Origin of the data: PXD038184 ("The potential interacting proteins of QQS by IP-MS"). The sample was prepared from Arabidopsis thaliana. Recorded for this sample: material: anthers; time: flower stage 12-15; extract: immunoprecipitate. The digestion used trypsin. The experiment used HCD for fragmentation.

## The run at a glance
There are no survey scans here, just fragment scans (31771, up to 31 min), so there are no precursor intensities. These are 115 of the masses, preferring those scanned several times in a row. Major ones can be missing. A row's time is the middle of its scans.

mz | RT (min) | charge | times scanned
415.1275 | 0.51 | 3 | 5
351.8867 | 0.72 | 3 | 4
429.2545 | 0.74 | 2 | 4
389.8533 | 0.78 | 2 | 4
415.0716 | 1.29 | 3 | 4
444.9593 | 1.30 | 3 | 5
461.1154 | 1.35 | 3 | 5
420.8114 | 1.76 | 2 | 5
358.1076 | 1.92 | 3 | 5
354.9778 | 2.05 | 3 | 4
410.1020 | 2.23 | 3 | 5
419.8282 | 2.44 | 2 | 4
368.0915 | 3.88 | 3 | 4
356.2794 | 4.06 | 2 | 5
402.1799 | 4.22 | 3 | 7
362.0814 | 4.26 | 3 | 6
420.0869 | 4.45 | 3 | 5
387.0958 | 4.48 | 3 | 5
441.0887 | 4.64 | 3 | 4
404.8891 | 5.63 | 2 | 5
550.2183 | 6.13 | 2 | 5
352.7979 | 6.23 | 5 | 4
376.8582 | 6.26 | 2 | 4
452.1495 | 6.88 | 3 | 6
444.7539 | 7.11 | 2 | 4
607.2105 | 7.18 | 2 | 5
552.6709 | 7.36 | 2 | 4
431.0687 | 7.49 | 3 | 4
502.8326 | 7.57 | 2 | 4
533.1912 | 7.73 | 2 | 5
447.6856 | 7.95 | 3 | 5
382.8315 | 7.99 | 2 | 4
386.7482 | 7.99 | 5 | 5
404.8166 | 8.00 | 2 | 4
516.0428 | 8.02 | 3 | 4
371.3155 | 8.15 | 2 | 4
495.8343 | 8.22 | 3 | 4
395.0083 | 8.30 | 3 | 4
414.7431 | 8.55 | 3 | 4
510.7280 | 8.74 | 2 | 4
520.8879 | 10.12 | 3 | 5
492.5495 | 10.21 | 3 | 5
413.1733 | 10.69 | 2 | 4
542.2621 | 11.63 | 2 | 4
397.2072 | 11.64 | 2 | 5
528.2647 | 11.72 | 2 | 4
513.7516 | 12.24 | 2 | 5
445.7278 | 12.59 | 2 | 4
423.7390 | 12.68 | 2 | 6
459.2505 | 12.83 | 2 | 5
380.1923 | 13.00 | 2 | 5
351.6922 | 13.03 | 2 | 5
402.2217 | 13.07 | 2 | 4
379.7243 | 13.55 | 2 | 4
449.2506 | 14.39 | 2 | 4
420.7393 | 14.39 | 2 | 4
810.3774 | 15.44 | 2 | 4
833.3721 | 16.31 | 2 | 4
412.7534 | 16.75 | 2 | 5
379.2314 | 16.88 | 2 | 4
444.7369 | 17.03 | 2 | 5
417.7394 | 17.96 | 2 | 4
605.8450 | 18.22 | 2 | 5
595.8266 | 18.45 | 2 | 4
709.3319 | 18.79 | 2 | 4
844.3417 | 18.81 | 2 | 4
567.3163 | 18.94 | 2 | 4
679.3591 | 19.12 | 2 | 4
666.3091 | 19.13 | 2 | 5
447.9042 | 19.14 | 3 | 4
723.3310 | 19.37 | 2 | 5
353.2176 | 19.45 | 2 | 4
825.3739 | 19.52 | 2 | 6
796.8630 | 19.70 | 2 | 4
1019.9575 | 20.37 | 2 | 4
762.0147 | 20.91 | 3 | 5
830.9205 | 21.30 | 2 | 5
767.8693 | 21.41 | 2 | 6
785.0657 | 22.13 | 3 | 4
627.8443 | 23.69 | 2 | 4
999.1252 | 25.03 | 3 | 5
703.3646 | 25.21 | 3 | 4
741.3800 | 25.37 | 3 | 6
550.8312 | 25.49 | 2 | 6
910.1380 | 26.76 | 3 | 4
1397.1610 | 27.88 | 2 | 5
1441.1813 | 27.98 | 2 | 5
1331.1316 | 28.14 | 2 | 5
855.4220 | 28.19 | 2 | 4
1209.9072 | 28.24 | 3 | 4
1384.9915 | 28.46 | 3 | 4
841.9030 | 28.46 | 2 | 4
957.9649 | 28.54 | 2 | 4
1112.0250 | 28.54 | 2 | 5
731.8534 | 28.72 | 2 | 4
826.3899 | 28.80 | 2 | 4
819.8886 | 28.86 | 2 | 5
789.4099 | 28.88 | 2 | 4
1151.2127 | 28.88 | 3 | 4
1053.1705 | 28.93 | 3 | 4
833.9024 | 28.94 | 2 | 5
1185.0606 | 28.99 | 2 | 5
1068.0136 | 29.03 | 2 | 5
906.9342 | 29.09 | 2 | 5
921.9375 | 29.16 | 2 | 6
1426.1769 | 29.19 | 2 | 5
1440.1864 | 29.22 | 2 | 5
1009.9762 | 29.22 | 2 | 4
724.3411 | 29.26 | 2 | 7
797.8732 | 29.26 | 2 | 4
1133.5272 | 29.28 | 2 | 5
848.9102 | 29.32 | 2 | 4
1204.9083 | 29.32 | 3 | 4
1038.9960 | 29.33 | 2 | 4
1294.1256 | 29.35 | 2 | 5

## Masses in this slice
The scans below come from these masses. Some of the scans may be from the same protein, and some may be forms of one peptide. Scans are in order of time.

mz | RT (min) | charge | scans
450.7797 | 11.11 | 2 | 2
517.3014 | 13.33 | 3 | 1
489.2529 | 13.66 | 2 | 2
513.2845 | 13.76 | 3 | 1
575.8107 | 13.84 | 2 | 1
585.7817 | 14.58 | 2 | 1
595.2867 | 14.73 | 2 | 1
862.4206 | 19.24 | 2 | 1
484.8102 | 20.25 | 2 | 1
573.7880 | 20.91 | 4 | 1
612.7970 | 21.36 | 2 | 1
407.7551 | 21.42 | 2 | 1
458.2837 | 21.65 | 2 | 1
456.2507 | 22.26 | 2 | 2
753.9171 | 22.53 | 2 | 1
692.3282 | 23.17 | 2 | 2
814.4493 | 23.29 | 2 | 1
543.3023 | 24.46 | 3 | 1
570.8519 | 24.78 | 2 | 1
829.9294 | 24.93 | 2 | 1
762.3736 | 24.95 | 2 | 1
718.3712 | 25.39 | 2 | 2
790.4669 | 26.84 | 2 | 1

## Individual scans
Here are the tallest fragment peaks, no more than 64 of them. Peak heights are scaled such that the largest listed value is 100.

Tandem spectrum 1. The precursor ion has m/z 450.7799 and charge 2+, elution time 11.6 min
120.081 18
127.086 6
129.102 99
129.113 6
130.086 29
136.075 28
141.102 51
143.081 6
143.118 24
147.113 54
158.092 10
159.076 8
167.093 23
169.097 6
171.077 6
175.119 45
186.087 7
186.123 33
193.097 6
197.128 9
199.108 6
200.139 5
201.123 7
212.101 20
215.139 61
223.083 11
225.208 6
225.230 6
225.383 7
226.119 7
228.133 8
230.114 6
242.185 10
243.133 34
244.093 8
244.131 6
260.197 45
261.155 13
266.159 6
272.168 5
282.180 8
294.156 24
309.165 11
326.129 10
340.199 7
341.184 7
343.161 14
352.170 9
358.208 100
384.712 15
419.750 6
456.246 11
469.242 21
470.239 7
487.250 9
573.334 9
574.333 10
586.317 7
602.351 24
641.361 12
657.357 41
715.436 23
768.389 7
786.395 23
What each peak is: y1 +K = 147.113, y2 +I = 260.197, y5 +VQD = 602.351, y6 +L = 715.436, b1 +(cam)-K = 186.123, b5 = 641.361, y1-H2O = 129.102, y1-NH3 = 130.086, y2-H2O = 242.185, b2-NH3 = 282.180
Putative peptide: (cam)-KLVQDIK 85%; alternatively K(cam)LVQDIK 5%
The peaks do not settle the modification site.
Protein: GDSL esterase/lipase EXL4 (EXL4, Q0WUV7)

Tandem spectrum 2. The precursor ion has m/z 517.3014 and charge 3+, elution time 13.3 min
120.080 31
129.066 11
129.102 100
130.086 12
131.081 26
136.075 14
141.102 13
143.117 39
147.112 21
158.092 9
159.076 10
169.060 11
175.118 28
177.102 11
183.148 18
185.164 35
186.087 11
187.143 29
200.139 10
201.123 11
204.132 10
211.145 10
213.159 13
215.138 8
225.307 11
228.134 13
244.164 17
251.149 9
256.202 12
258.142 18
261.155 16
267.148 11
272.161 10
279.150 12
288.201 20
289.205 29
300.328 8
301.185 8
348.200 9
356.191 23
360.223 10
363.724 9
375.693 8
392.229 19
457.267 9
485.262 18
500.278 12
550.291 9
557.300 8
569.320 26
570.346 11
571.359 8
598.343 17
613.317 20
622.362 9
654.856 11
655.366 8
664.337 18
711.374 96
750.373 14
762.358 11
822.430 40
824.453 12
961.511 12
What each peak is: y1 +R = 175.118, y5 = 557.300, y5++ = 279.150, y7 +PG = 711.374, y7++ = 356.191, y8 +I = 824.453, y9 +H = 961.511, y12++ +PIH = 654.856, b6++ = 363.724, y1-NH3 = 158.092, b5-H2O = 571.359
Putative peptide: KLPIHHIPGPEGVR 90%
Protein: GDP-mannose 3,5-epimerase (At5g28840, Q93VR3)

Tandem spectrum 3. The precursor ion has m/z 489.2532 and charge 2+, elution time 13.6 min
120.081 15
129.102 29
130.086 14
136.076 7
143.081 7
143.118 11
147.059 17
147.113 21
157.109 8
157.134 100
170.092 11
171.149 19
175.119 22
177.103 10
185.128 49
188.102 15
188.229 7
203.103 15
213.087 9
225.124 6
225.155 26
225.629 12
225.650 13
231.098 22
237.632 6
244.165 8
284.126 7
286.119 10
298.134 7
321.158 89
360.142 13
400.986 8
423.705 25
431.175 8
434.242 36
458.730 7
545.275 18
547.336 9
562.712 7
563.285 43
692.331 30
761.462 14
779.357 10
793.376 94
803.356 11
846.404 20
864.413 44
What each peak is: y1 +K = 147.113, y2 +C(pam) = 321.158, y3 +L = 434.242, y4 +E = 563.285, y5 +E = 692.331, y6 +T = 793.376, y7 +A = 864.413, b2 +LA = 185.128, y1-H2O = 129.102, y1-NH3 = 130.086, y4-H2O = 545.275, y7-H2O = 846.404, y7-H2O++ = 423.705, a2 = 157.134, int(TE-CO) = 203.103, int(TE-H2O) = 213.087, int(TE) = 231.098, int(TEE) = 360.142, int(ATEE) = 431.175
Putative peptide: LATEELC(pam)K 90%
Protein: GDP-mannose 3,5-epimerase (At5g28840, Q93VR3)

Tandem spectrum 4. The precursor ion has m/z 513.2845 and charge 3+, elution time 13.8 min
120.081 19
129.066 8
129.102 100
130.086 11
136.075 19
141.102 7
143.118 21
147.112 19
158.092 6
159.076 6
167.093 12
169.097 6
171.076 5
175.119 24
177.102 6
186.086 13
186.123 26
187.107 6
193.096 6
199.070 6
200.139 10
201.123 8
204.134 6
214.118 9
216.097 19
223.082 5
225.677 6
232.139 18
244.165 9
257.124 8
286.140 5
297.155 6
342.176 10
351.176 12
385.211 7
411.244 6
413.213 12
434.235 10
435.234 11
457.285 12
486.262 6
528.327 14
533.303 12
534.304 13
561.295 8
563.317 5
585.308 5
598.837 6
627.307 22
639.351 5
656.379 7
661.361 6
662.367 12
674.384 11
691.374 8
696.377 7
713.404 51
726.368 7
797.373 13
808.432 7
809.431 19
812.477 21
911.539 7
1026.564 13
What each peak is: y1 +K = 147.112, y2 +P = 244.165, y4 +GR = 457.285, y5 +A = 528.327, y6 +Q = 656.379, y7 +G = 713.404, y8 +V = 812.477, y9 +V = 911.539, y10 +D = 1026.564, y11++ +V = 563.317, y12++ +A = 598.837, y14++ +GQ = 691.374, b2 +(cam)-VG = 214.118, b3 +Q = 342.176, b4 +A = 413.213, b6 +VD = 627.307, b7 +V = 726.368, b14++ = 696.377, y1-NH3 = 130.086, y6-NH3 = 639.351, a1 = 129.102, a2 = 186.123, int(AG) = 129.066, int(GQ-CO) = 158.092, int(GQ) = 186.086, int(GQA) = 257.124, int(AVD) = 286.140
Putative peptide: (cam)-VGQAVDVVGQAGRPK 85%; alternatively something else 15%
Protein: 26S proteasome non-ATPase regulatory subunit 2 homolog A (RPN1A, Q9SIV2) (or a close relative)

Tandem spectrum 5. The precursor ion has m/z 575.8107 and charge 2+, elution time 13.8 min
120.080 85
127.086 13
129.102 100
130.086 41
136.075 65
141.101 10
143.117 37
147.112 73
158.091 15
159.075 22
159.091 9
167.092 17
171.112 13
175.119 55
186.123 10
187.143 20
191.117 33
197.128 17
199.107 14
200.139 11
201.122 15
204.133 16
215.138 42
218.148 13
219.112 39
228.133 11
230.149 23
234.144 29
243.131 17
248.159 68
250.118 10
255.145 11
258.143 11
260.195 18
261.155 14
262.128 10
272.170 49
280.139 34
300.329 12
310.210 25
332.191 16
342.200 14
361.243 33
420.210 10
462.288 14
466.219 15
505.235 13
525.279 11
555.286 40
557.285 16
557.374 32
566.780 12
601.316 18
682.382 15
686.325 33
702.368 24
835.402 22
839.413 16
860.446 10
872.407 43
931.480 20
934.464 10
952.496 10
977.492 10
What each peak is: y1 +K = 147.112, y2 +L = 260.195, y5 +PDE = 601.316, y6 +T = 702.368, y7 +H = 839.413, y7++ = 420.210, y8 +L = 952.496, y9++ +P = 525.279, b2 +TP = 199.107, y1-H2O = 129.102, y1-NH3 = 130.086, a2 = 171.112
Putative peptide: TPLHTPDELK 99%
Protein: At1g21440 (At1g21440, Q501F7)

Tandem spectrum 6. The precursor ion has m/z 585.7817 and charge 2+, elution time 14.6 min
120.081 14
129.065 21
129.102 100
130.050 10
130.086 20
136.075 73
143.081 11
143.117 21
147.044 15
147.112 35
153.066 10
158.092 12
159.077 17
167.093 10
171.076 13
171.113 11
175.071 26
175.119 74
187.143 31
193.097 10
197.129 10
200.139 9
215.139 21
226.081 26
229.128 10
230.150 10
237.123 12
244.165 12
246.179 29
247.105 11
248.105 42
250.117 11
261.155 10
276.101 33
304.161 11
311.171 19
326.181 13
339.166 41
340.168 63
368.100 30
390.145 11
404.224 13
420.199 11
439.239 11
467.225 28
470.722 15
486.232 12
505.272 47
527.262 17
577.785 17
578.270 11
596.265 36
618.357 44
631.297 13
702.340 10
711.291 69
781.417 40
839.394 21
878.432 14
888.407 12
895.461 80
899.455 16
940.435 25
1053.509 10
What each peak is: y1 +R = 175.119, y4 +SAA = 404.224, y5 +T = 505.272, y6 +L = 618.357, y7 +Y = 781.417, y8 +N = 895.461, b2 +TC(pam) = 276.101, b3 +N = 390.145, y1-NH3 = 158.092, y2-NH3 = 229.128, y8-NH3 = 878.432, a2 = 248.105, imm(Y) = 136.075
Putative peptide: TC(pam)NYLTSAAR 75%; alternatively something else 25%
Protein: 26S proteasome non-ATPase regulatory subunit 2 homolog A (RPN1A, Q9SIV2), if the peptide is right

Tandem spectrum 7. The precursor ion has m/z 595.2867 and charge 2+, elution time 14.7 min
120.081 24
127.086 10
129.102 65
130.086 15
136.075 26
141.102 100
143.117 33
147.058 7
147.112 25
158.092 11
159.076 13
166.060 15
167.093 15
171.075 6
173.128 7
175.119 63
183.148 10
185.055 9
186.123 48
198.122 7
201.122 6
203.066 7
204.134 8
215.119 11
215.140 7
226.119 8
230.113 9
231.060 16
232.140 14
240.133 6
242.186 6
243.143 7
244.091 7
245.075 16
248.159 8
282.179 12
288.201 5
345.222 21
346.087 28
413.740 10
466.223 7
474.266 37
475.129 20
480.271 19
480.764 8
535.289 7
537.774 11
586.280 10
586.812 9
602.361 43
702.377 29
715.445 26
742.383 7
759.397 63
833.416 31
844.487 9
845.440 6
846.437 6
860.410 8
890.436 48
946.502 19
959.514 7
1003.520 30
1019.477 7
What each peak is: y1 +R = 175.119, y2 +G = 232.140, y3 +I = 345.222, y4 +E = 474.266, y5 +K = 602.361, y6 +L = 715.445, y7 +E = 844.487, y8 +D = 959.514, y9++ +D = 537.774, b2 +DD = 231.060, b3 +D = 346.087, b4 +E = 475.129, y1-NH3 = 158.092, y7-H2O++ = 413.740, a2 = 203.066, p-H2O++ = 586.280
Putative peptide: DDDELKEIGR 99%
Protein: At1g21440 (At1g21440, Q501F7)

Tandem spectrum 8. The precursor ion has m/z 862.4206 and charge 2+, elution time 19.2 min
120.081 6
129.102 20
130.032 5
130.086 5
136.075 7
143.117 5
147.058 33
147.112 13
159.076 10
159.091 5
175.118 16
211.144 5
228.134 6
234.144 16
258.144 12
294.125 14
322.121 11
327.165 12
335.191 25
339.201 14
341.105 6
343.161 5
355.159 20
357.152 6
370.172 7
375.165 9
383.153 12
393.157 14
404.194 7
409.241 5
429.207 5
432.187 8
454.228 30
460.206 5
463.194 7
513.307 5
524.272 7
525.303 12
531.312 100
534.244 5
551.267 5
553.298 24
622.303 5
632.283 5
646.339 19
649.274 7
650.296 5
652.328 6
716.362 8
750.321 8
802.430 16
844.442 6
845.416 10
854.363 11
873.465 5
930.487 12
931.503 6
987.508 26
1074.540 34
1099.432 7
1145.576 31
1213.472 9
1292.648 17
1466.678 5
What each peak is: y1 +K = 147.112, y2 +S = 234.144, y3 +T = 335.191, y5 +PV = 531.312, y6 +D = 646.339, y8 +GV = 802.430, y9 +A = 873.465, y10 +G = 930.487, y11 +G = 987.508, y12 +S = 1074.540, y13 +A = 1145.576, y14 +F = 1292.648, y15 +C(pam) = 1466.678, b2 +TG = 159.076, b3 +V = 258.144, b4 +C(pam) = 432.187, b6 +FA = 650.296, y1-H2O = 129.102, y1-NH3 = 130.086, b6-H2O = 632.283, a4 = 404.194, a6 = 622.303, int(AGV) = 228.134, int(C(pam)F-CO) = 294.125, int(C(pam)F) = 322.121, int(AGVD) = 343.161, int(C(pam)FA) = 393.157, imm(F) = 120.081
Putative peptide: TGVC(pam)FASGGAGVDPVTSK 90%
Protein: GDSL esterase/lipase EXL4 (EXL4, Q0WUV7)

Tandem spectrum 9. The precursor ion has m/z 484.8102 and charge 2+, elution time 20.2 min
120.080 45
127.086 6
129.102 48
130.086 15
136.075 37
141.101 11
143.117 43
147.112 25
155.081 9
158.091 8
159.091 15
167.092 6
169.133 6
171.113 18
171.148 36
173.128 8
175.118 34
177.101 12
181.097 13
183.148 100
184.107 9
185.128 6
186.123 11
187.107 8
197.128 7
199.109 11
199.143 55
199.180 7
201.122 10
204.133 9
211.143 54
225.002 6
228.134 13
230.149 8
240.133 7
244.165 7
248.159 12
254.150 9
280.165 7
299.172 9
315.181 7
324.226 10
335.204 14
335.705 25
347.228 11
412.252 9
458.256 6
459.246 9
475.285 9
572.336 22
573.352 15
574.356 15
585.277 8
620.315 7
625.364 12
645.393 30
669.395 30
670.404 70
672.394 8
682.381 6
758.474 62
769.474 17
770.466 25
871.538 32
What each peak is: y1 +K = 147.112, y2 +T = 248.159, y3 +V = 347.228, y4 +Q = 475.285, y5 +V = 574.356, y6 +A = 645.393, y7 +L = 758.474, b2 +PL = 211.143, b3 +L = 324.226, y1-H2O = 129.102, y1-NH3 = 130.086, y2-H2O = 230.149, y4-NH3 = 458.256, a2 = 183.148, int(AVQ) = 299.172, int(LAVQ) = 412.252
Putative peptide: PLLAVQVTK 99%
Protein: BAHD acyltransferase DCR (DCR, Q9FF86)

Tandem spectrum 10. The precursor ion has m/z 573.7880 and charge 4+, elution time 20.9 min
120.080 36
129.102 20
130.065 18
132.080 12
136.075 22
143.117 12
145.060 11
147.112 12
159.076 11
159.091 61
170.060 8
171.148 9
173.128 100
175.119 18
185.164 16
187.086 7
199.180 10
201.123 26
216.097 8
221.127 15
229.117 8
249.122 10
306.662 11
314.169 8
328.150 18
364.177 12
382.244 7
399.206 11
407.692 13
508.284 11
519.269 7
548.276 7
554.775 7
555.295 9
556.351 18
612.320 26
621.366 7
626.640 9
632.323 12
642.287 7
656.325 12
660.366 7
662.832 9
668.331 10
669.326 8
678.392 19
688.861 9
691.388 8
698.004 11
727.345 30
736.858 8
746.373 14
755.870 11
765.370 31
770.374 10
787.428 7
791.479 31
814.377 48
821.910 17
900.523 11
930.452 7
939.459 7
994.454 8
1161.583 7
What each peak is: y1 +R = 175.119, y4 +LC(pam)G = 519.269, y5 +H = 656.325, y6 +N = 770.374, y8 +SH = 994.454, y11++ +LDL = 668.331, y12++ +H = 736.858, y13++ +G = 765.370, y14++ +I = 821.910, y14+++ = 548.276, y19+++ = 698.004, b2 +SI = 201.123, y16-NH3++ = 930.452, b10-H2O = 939.459, a2 = 173.128, int(SGA) = 216.097, imm(F) = 120.080
Putative peptide: SISGASFIGHLDLSHNHLC(pam)GR 70%; alternatively something else 30%
Protein: Leucine-rich repeat-containing N-terminal plant-type domain-containing protein (AN1_LOCUS13511, A0A654F948), if the peptide is right

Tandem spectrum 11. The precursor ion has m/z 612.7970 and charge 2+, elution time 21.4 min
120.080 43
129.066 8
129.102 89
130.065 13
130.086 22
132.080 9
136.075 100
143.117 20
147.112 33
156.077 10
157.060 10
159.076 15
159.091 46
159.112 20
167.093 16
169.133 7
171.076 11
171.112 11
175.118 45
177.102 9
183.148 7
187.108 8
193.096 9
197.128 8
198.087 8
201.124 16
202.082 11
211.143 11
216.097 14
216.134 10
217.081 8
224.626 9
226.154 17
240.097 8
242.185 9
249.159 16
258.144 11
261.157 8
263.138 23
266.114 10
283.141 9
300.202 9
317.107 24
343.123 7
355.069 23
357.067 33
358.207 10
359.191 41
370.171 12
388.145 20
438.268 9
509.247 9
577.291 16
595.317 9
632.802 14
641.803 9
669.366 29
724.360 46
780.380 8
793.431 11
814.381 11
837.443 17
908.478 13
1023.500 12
What each peak is: y1 +R = 175.118, y5 = 577.291, y6 +F = 724.360, y7 +I = 837.443, y8 +A = 908.478, y9 +D = 1023.500, b2 +(cam)-SG = 202.082, b3 +D = 317.107, b4 +A = 388.145, imm(F) = 120.080
Putative peptide: (cam)-SGDAIFSSIDR 65%; alternatively something else 35%
Protein: Trafficking protein particle complex subunit (TRAPPC3, F4K1U5), if the peptide is right

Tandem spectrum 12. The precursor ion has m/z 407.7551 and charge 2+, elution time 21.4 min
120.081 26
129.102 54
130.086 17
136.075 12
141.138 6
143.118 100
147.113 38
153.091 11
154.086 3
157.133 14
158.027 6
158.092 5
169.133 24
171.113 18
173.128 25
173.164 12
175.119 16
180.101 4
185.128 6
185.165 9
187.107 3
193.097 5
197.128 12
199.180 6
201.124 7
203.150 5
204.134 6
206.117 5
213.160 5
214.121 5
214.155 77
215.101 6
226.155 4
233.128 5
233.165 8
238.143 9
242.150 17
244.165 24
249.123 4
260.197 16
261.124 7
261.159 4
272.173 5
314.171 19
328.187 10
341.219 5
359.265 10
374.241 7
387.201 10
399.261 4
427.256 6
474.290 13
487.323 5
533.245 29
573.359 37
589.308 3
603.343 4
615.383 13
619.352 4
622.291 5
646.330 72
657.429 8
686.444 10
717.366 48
What each peak is: y1 +K = 147.113, y2 +L = 260.197, y3 +V = 359.265, y4 +D = 474.290, y5 +V = 573.359, y6 +L = 686.444, b2 +(cam)-AL = 242.150, b3 +V = 341.219, y1-H2O = 129.102, y1-NH3 = 130.086, a2 = 214.155, int(VDV) = 314.171, int(LVD) = 328.187, int(LVDV) = 427.256
Putative peptide: (cam)-ALVDVLK 85%; alternatively something else 15%
Protein: At1g21440 (At1g21440, Q501F7)

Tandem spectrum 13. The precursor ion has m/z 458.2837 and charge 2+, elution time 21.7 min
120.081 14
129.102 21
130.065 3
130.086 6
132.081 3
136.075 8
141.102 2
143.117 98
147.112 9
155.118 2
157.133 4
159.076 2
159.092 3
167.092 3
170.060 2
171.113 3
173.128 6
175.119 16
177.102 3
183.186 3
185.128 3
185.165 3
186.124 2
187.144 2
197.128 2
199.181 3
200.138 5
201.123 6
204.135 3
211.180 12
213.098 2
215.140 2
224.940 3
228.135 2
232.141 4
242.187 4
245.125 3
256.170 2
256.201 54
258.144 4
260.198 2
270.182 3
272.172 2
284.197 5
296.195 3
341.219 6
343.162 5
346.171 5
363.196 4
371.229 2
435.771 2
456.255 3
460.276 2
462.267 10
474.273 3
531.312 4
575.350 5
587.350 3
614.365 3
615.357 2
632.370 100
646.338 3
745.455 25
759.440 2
What each peak is: y1 +R = 175.119, y3 +TS = 363.196, y4 +V = 462.267, y5 +L = 575.350, y6 +G = 632.370, y7 +I = 745.455, b1 +(cam)-L = 171.113, b2 +I = 284.197, b3 +G = 341.219, y2-NH3 = 245.125, y3-NH3 = 346.171, y6-H2O = 614.365, a1 = 143.117, a2 = 256.201, int(VT-CO) = 173.128, int(VT) = 201.123, int(GLV) = 270.182, int(GLVT) = 371.229
Putative peptide: (cam)-LIGLVTSR 85%; alternatively something else 15%
Protein: Delta-1-pyrroline-5-carboxylate synthase A (P5CSA, P54887) (or a close relative)

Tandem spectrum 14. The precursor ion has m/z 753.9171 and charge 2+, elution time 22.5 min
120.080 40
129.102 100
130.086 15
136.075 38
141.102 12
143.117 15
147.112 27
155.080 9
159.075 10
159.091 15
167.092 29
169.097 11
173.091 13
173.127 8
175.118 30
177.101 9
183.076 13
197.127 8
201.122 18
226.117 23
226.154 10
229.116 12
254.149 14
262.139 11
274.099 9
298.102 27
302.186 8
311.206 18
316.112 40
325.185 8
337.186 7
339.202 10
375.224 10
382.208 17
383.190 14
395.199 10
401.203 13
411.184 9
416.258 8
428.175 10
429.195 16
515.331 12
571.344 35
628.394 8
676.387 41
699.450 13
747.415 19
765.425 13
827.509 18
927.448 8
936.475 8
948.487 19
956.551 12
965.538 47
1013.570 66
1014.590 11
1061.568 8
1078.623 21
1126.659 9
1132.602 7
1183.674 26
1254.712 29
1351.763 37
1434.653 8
What each peak is: y1 +K = 147.112, y2 +D = 262.139, y3 +L = 375.224, y5 +PV = 571.344, y6 +H(cam) = 765.425, y8 +SL = 965.538, y9 +I = 1078.623, b3 +EAD = 316.112, b4 +L = 429.195, b8 = 936.475, b10 +PV = 1132.602, y1-H2O = 129.102, y1-NH3 = 130.086, y6-H2O = 747.415, b2-H2O = 183.076, b3-H2O = 298.102, b4-H2O = 411.184, a2 = 173.091, a4 = 401.203, int(SLH(cam)) = 395.199
Putative peptide: EADLISLH(cam)PVLDK 90%
Protein: Glycerate dehydrogenase HPR, peroxisomal (HPR, Q9C9W5)

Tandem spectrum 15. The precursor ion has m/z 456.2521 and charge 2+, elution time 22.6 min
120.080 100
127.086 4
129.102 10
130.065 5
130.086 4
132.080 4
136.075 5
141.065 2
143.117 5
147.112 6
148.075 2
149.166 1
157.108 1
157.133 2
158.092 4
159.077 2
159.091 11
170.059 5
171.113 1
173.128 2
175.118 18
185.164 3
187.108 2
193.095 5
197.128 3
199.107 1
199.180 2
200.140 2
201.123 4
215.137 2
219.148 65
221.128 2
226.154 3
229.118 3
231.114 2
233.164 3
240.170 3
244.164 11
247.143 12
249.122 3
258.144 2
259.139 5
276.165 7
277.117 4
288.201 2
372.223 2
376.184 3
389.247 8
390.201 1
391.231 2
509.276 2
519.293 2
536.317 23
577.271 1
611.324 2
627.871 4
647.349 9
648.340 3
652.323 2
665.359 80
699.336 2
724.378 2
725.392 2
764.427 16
What each peak is: y1 +R = 175.118, y2 +T = 276.165, y3 +L = 389.247, y4 +F = 536.317, y5 +E = 665.359, y6 +V = 764.427, b2 +FV = 247.143, b3 +E = 376.184, y1-H2O = 157.108, y1-NH3 = 158.092, y2-NH3 = 259.139, y3-NH3 = 372.223, y4-NH3 = 519.293, y5-H2O = 647.349, a2 = 219.148, int(LT-H2O) = 197.128, int(VE-CO) = 201.123, int(LT) = 215.137, int(VE) = 229.118, int(EF-CO) = 249.122, int(EF) = 277.117, int(EFL) = 390.201, imm(F) = 120.080
Putative peptide: FVEFLTR 99%
Protein: Importin subunit alpha-2 (IMPA2, F4JL11)

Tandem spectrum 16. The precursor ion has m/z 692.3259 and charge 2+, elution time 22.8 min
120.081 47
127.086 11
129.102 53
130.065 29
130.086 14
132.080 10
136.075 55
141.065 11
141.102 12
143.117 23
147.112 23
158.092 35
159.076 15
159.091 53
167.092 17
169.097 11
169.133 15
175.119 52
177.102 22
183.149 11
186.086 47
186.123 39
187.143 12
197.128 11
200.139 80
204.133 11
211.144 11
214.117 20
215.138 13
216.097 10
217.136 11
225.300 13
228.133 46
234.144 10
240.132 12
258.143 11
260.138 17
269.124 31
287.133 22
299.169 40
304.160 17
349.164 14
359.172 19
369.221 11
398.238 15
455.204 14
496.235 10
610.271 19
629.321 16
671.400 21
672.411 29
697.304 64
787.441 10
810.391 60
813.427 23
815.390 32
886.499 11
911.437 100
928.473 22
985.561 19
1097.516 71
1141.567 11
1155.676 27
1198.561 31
What each peak is: y1 +R = 175.119, y2 +C(pam) = 349.164, y3 +F = 496.235, y4 +N = 610.271, y5 +S = 697.304, y6 +L = 810.391, y7 +T = 911.437, y8 +W = 1097.516, y9 +T = 1198.561, b2 +NA = 186.086, b3 +T = 287.133, b3-H2O = 269.124, b4-H2O = 455.204, a2 = 158.092, int(TL-CO) = 187.143, int(TL-H2O) = 197.128, int(TL) = 215.138, int(ATW) = 359.172, imm(F) = 120.081, imm(W) = 159.091
Putative peptide: NATWTLSNFC(pam)R 75%; alternatively something else 25%
Protein: Importin subunit alpha-2 (IMPA2, F4JL11) (or a close relative), if the peptide is right

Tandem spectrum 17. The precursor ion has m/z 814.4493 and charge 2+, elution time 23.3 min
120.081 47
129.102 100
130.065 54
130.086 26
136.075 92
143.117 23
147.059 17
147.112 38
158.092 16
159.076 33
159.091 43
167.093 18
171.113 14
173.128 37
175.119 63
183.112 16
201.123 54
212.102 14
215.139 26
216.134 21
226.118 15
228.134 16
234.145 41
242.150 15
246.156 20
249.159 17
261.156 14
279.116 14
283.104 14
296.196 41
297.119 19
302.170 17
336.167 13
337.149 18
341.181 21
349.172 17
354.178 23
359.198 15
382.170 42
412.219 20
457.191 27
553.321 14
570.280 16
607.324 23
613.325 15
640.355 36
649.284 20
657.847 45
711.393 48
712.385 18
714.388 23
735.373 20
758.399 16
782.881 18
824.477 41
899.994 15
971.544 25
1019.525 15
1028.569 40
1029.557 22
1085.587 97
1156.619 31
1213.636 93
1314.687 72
What each peak is: y1 +R = 175.119, y2 +A = 246.156, y4 +H(cam)I = 553.321, y5 +S = 640.355, y6 +A = 711.393, y7 +I = 824.477, y8 +F = 971.544, y9 +G = 1028.569, y10 +G = 1085.587, y11 +A = 1156.619, y12 +G = 1213.636, y12++ = 607.324, y13 +T = 1314.687, y13++ = 657.847, y14++ +I = 714.388, b2 +IS = 201.123, y1-NH3 = 158.092, b2-H2O = 183.112, b3-H2O = 296.196, a2 = 173.128, int(TG) = 159.076, int(IT) = 215.139, int(SIT) = 302.170, imm(F) = 120.081
Putative peptide: ISITGAGGFIASH(cam)IAR 75%; alternatively something else 25%
Protein: GDP-mannose 3,5-epimerase (At5g28840, Q93VR3), if the peptide is right

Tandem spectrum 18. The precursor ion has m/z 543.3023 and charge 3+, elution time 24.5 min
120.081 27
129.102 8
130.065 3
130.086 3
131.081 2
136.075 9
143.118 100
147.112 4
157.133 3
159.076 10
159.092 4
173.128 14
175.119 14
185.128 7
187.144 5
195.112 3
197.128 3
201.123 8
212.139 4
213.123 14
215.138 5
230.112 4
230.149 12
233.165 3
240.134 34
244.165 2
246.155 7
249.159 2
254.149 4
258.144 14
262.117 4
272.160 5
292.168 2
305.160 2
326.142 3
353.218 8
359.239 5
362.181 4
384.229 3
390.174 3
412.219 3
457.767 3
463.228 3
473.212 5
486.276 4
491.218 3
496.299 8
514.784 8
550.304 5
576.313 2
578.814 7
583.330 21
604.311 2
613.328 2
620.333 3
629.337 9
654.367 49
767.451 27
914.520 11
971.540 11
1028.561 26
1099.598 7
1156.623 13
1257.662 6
What each peak is: y1 +R = 175.119, y2 +A = 246.155, y3 +I = 359.239, y4 +H = 496.299, y5 +S = 583.330, y5++ = 292.168, y6 +A = 654.367, y7 +I = 767.451, y7++ = 384.229, y8 +F = 914.520, y8++ = 457.767, y9 +G = 971.540, y9++ = 486.276, y10 +G = 1028.561, y10++ = 514.784, y11 +A = 1099.598, y11++ = 550.304, y12 +G = 1156.623, y12++ = 578.814, y13 +T = 1257.662, y13++ = 629.337, b2 +(cam)-IS = 258.144, y13-H2O++ = 620.333, b2-H2O = 240.134, b3-H2O = 353.218, a1 = 143.118, a2 = 230.149, int(TG-CO) = 131.081, int(IA-CO) = 157.133, int(TG) = 159.076, int(SI-CO) = 173.128, int(IA) = 185.128, int(IT-CO) = 187.144, int(IT-H2O) = 197.128, int(SI) = 201.123, int(IT) = 215.138, int(TGA) = 230.112, int(ITG-H2O) = 254.149, int(GGF) = 262.117, int(ITG) = 272.160, imm(F) = 120.081
Putative peptide: (cam)-ISITGAGGFIASHIAR 70%; alternatively something else 30%
Protein: GDP-mannose 3,5-epimerase (At5g28840, Q93VR3), if the peptide is right

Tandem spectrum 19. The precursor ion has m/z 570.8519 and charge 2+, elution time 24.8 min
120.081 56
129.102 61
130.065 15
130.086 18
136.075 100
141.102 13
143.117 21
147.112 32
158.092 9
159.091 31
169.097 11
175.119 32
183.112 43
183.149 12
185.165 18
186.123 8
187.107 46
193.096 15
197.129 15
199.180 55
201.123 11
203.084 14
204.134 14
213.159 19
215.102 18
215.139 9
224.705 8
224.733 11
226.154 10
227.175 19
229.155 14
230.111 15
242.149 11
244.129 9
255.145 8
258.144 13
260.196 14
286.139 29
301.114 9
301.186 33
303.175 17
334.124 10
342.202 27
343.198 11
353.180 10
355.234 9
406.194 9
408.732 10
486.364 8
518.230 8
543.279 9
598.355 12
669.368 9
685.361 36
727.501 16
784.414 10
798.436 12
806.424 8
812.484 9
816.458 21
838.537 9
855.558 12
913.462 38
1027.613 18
What each peak is: y1 +K = 147.112, y2 +I = 260.196, y4 +LL = 486.364, y6 +LQ = 727.501, y7 +Q = 855.558, y8 +D(cam) = 1027.613, b2 +LD(cam) = 286.139, y1-H2O = 129.102, y1-NH3 = 130.086, y7-NH3 = 838.537, a2 = 258.144
Putative peptide: LD(cam)QLQLLIK 40%; alternatively something else 60%
Protein: 2,3-bisphosphoglycerate-independent phosphoglycerate mutase 1 (PGM1, O04499), if the peptide is right

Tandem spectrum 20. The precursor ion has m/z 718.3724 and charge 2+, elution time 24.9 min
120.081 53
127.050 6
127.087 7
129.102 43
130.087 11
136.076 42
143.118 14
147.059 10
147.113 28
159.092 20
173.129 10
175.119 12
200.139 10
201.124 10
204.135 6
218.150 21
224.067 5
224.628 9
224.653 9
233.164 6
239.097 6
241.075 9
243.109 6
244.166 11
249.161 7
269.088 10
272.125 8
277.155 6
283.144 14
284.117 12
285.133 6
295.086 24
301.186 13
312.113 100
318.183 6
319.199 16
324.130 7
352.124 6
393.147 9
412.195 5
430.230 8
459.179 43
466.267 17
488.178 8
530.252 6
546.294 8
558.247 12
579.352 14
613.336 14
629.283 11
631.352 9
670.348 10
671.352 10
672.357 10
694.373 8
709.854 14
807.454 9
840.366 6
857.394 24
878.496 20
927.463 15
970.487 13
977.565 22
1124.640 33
What each peak is: y1 +K = 147.113, y2 +A = 218.150, y3 +T = 319.199, y4 +F = 466.267, y5 +I = 579.352, y6 +D = 694.373, y7 +I = 807.454, y8 +A = 878.496, y9 +V = 977.565, y10 +F = 1124.640, y11++ +H = 631.352, b2 +C(pam)H = 312.113, b3 +F = 459.179, b4 +V = 558.247, b5 +A = 629.283, b7 +ID = 857.394, b8 +I = 970.487, y1-H2O = 129.102, y1-NH3 = 130.087, y2-H2O = 200.139, y2-NH3 = 201.124, y3-H2O = 301.186, a1 = 147.059, a2 = 284.117, a4 = 530.252, p-NH3++ = 709.854, int(HF) = 285.133, int(FVA) = 318.183, imm(F) = 120.081
Putative peptide: C(pam)HFVAIDIFTAK 90%
Protein: Eukaryotic translation initiation factor 5A-2 (ELF5A-2, Q93VP3)

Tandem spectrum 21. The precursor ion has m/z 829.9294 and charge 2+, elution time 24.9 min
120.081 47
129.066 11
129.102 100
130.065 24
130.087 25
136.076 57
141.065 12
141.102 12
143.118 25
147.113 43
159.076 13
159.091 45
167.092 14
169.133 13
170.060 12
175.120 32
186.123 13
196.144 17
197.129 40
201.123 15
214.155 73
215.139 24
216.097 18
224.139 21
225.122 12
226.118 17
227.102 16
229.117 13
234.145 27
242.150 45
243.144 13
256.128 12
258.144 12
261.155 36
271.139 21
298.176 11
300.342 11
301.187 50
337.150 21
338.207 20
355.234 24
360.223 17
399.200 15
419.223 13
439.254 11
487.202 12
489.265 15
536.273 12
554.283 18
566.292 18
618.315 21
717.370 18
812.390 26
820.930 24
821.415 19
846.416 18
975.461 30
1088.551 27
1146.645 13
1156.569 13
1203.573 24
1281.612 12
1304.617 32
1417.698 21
What each peak is: y1 +K = 147.113, y2 +N = 261.155, y3 +V = 360.223, y4 +E = 489.265, y5 +E = 618.315, y6 +V = 717.370, y7 +E = 846.416, y8 +E = 975.461, y9 +L = 1088.551, y10 +D = 1203.573, y11 +T = 1304.617, y12 +L = 1417.698, b2 +QL = 242.150, b3 +L = 355.234, y1-H2O = 129.102, y1-NH3 = 130.087, y2-H2O = 243.144, b2-H2O = 224.139, b2-NH3 = 225.122, b3-NH3 = 338.207, b4-NH3 = 439.254, b5-NH3 = 554.283, b11-H2O = 1281.612, a2 = 214.155, p-H2O++ = 820.930, p-NH3++ = 821.415, int(LT-H2O) = 197.129, int(DL-CO) = 201.123, int(LT) = 215.139, int(DL) = 229.117, int(DLEE) = 487.202
Putative peptide: QLLTDLEEVEEVNK 99%
Protein: Trafficking protein particle complex subunit (TRAPPC3, F4K1U5)

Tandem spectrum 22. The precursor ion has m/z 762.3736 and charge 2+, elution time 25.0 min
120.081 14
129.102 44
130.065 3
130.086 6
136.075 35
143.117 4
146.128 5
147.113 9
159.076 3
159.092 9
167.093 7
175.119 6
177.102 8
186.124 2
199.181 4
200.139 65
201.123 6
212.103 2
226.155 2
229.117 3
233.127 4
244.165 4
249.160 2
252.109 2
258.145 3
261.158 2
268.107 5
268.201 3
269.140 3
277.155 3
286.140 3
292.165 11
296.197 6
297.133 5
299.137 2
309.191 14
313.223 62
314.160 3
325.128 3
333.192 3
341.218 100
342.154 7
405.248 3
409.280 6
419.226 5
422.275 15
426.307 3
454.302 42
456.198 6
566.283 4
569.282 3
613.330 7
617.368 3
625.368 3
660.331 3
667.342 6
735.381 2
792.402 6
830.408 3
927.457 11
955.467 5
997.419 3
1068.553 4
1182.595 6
What each peak is: y1 +K = 147.113, y2 +W = 333.192, y6 = 735.381, y7 +G = 792.402, y8 +Y = 955.467, y9 +I = 1068.553, y10 +N = 1182.595, y11++ +H = 660.331, b2 +(cam)-FH = 342.154, b3 +N = 456.198, b4 +I = 569.282, y1-H2O = 129.102, y1-NH3 = 130.086, a1 = 177.102, a2 = 314.160, imm(F) = 120.081, imm(Y) = 136.075, imm(W) = 159.092
Putative peptide: (cam)-FHNIYGPFGTWK 60%; alternatively FH(cam)NIYGPFGTWK 15%; alternatively something else 25%
The peaks do not settle the modification site.
Protein: GDP-mannose 3,5-epimerase (At5g28840, Q93VR3), if the peptide is right

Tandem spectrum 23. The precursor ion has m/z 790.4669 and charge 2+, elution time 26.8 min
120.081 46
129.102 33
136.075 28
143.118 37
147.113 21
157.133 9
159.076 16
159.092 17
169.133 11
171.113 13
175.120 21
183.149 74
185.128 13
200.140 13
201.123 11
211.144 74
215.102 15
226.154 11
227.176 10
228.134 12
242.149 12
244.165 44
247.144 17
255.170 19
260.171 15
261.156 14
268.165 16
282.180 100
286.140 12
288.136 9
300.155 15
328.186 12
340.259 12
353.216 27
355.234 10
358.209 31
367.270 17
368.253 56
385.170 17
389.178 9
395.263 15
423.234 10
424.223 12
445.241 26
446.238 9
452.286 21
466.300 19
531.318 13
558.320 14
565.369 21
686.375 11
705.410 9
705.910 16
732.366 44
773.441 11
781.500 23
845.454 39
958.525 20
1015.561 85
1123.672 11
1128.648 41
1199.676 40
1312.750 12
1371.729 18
What each peak is: y1 +K = 147.113, y2 +P = 244.165, y3 +N = 358.209, y4 +S = 445.241, y5 +I = 558.320, y6 +C(pam) = 732.366, y7 +L = 845.454, y7++ = 423.234, y8 +L = 958.525, y9 +G = 1015.561, y10 +L = 1128.648, y11 +A = 1199.676, y12 +L = 1312.750, y13++ +P = 705.410, b2 +AV = 171.113, b3 +P = 268.165, b5 +LA = 452.286, b6 +L = 565.369, y1-H2O = 129.102, y2-H2O = 226.154, a2 = 143.118, int(ALG) = 242.149, int(PLA) = 282.180, int(LALG) = 355.234, int(PLAL) = 395.263, y13++ isotope = 705.910
Putative peptide: AVPLALGLLC(pam)ISNPK 90%
Protein: 26S proteasome non-ATPase regulatory subunit 2 homolog A (RPN1A, Q9SIV2) (or a close relative)

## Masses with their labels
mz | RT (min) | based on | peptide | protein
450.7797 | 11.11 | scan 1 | (cam)-KLVQDIK (site uncertain) | EXL4
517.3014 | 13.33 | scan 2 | KLPIHHIPGPEGVR | At5g28840
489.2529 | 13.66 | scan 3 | LATEELC(pam)K | At5g28840
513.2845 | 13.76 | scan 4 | (cam)-VGQAVDVVGQAGRPK | RPN1A (or a close relative)
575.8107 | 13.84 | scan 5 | TPLHTPDELK | At1g21440 (Q501F7)
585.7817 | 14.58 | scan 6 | TC(pam)NYLTSAAR (uncertain) | RPN1A, if the peptide is right
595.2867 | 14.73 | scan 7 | DDDELKEIGR | At1g21440 (Q501F7)
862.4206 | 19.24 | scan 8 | TGVC(pam)FASGGAGVDPVTSK | EXL4
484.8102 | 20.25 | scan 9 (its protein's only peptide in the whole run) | PLLAVQVTK | DCR (rests on one peptide)
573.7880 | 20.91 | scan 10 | SISGASFIGHLDLSHNHLC(pam)GR (uncertain) | Leucine-rich repeat-containing N-terminal plant-type domain-containing protein (A0A654F948), if the peptide is right
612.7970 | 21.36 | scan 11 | (cam)-SGDAIFSSIDR (uncertain) | TRAPPC3, if the peptide is right
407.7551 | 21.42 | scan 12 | (cam)-ALVDVLK | At1g21440 (Q501F7)
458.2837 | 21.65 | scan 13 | (cam)-LIGLVTSR | P5CSA (or a close relative)
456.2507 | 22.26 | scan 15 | FVEFLTR | IMPA2
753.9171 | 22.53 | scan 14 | EADLISLH(cam)PVLDK | HPR
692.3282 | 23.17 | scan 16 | NATWTLSNFC(pam)R (uncertain) | IMPA2 (or a close relative), if the peptide is right
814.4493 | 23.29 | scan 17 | ISITGAGGFIASH(cam)IAR (uncertain) | At5g28840, if the peptide is right
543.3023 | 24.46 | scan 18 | (cam)-ISITGAGGFIASHIAR (uncertain) | At5g28840, if the peptide is right
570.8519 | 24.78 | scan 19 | LD(cam)QLQLLIK (only a guess) | PGM1, if the peptide is right
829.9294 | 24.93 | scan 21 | QLLTDLEEVEEVNK | TRAPPC3
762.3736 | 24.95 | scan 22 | (cam)-FHNIYGPFGTWK (uncertain) | At5g28840, if the peptide is right
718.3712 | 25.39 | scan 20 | C(pam)HFVAIDIFTAK | ELF5A-2
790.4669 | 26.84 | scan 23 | AVPLALGLLC(pam)ISNPK | RPN1A (or a close relative)

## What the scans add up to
- Scans 1 and 8: 2 peptides of GDSL esterase/lipase EXL4 (EXL4, Q0WUV7). These scans cover residues 104-121 and 333-339 of its 343 residues.
- Scans 2 and 3: 2 peptides of GDP-mannose 3,5-epimerase (At5g28840, Q93VR3). These scans cover residues 179-186 and 291-304 of its 377 residues. Scans 17, 18 and 22 may belong here too.
- Scans 4 and 23: 2 peptides of 26S proteasome non-ATPase regulatory subunit 2 homolog A (RPN1A, Q9SIV2). These scans cover residues 671-685 and 828-842 of its 891 residues. Each could also come from a close relative. Scan 6 may belong here too.
- Scans 5, 7 and 12: 3 peptides of At1g21440 (At1g21440, Q501F7). These scans cover residues 228-237, 253-262 and 282-288 of its 336 residues.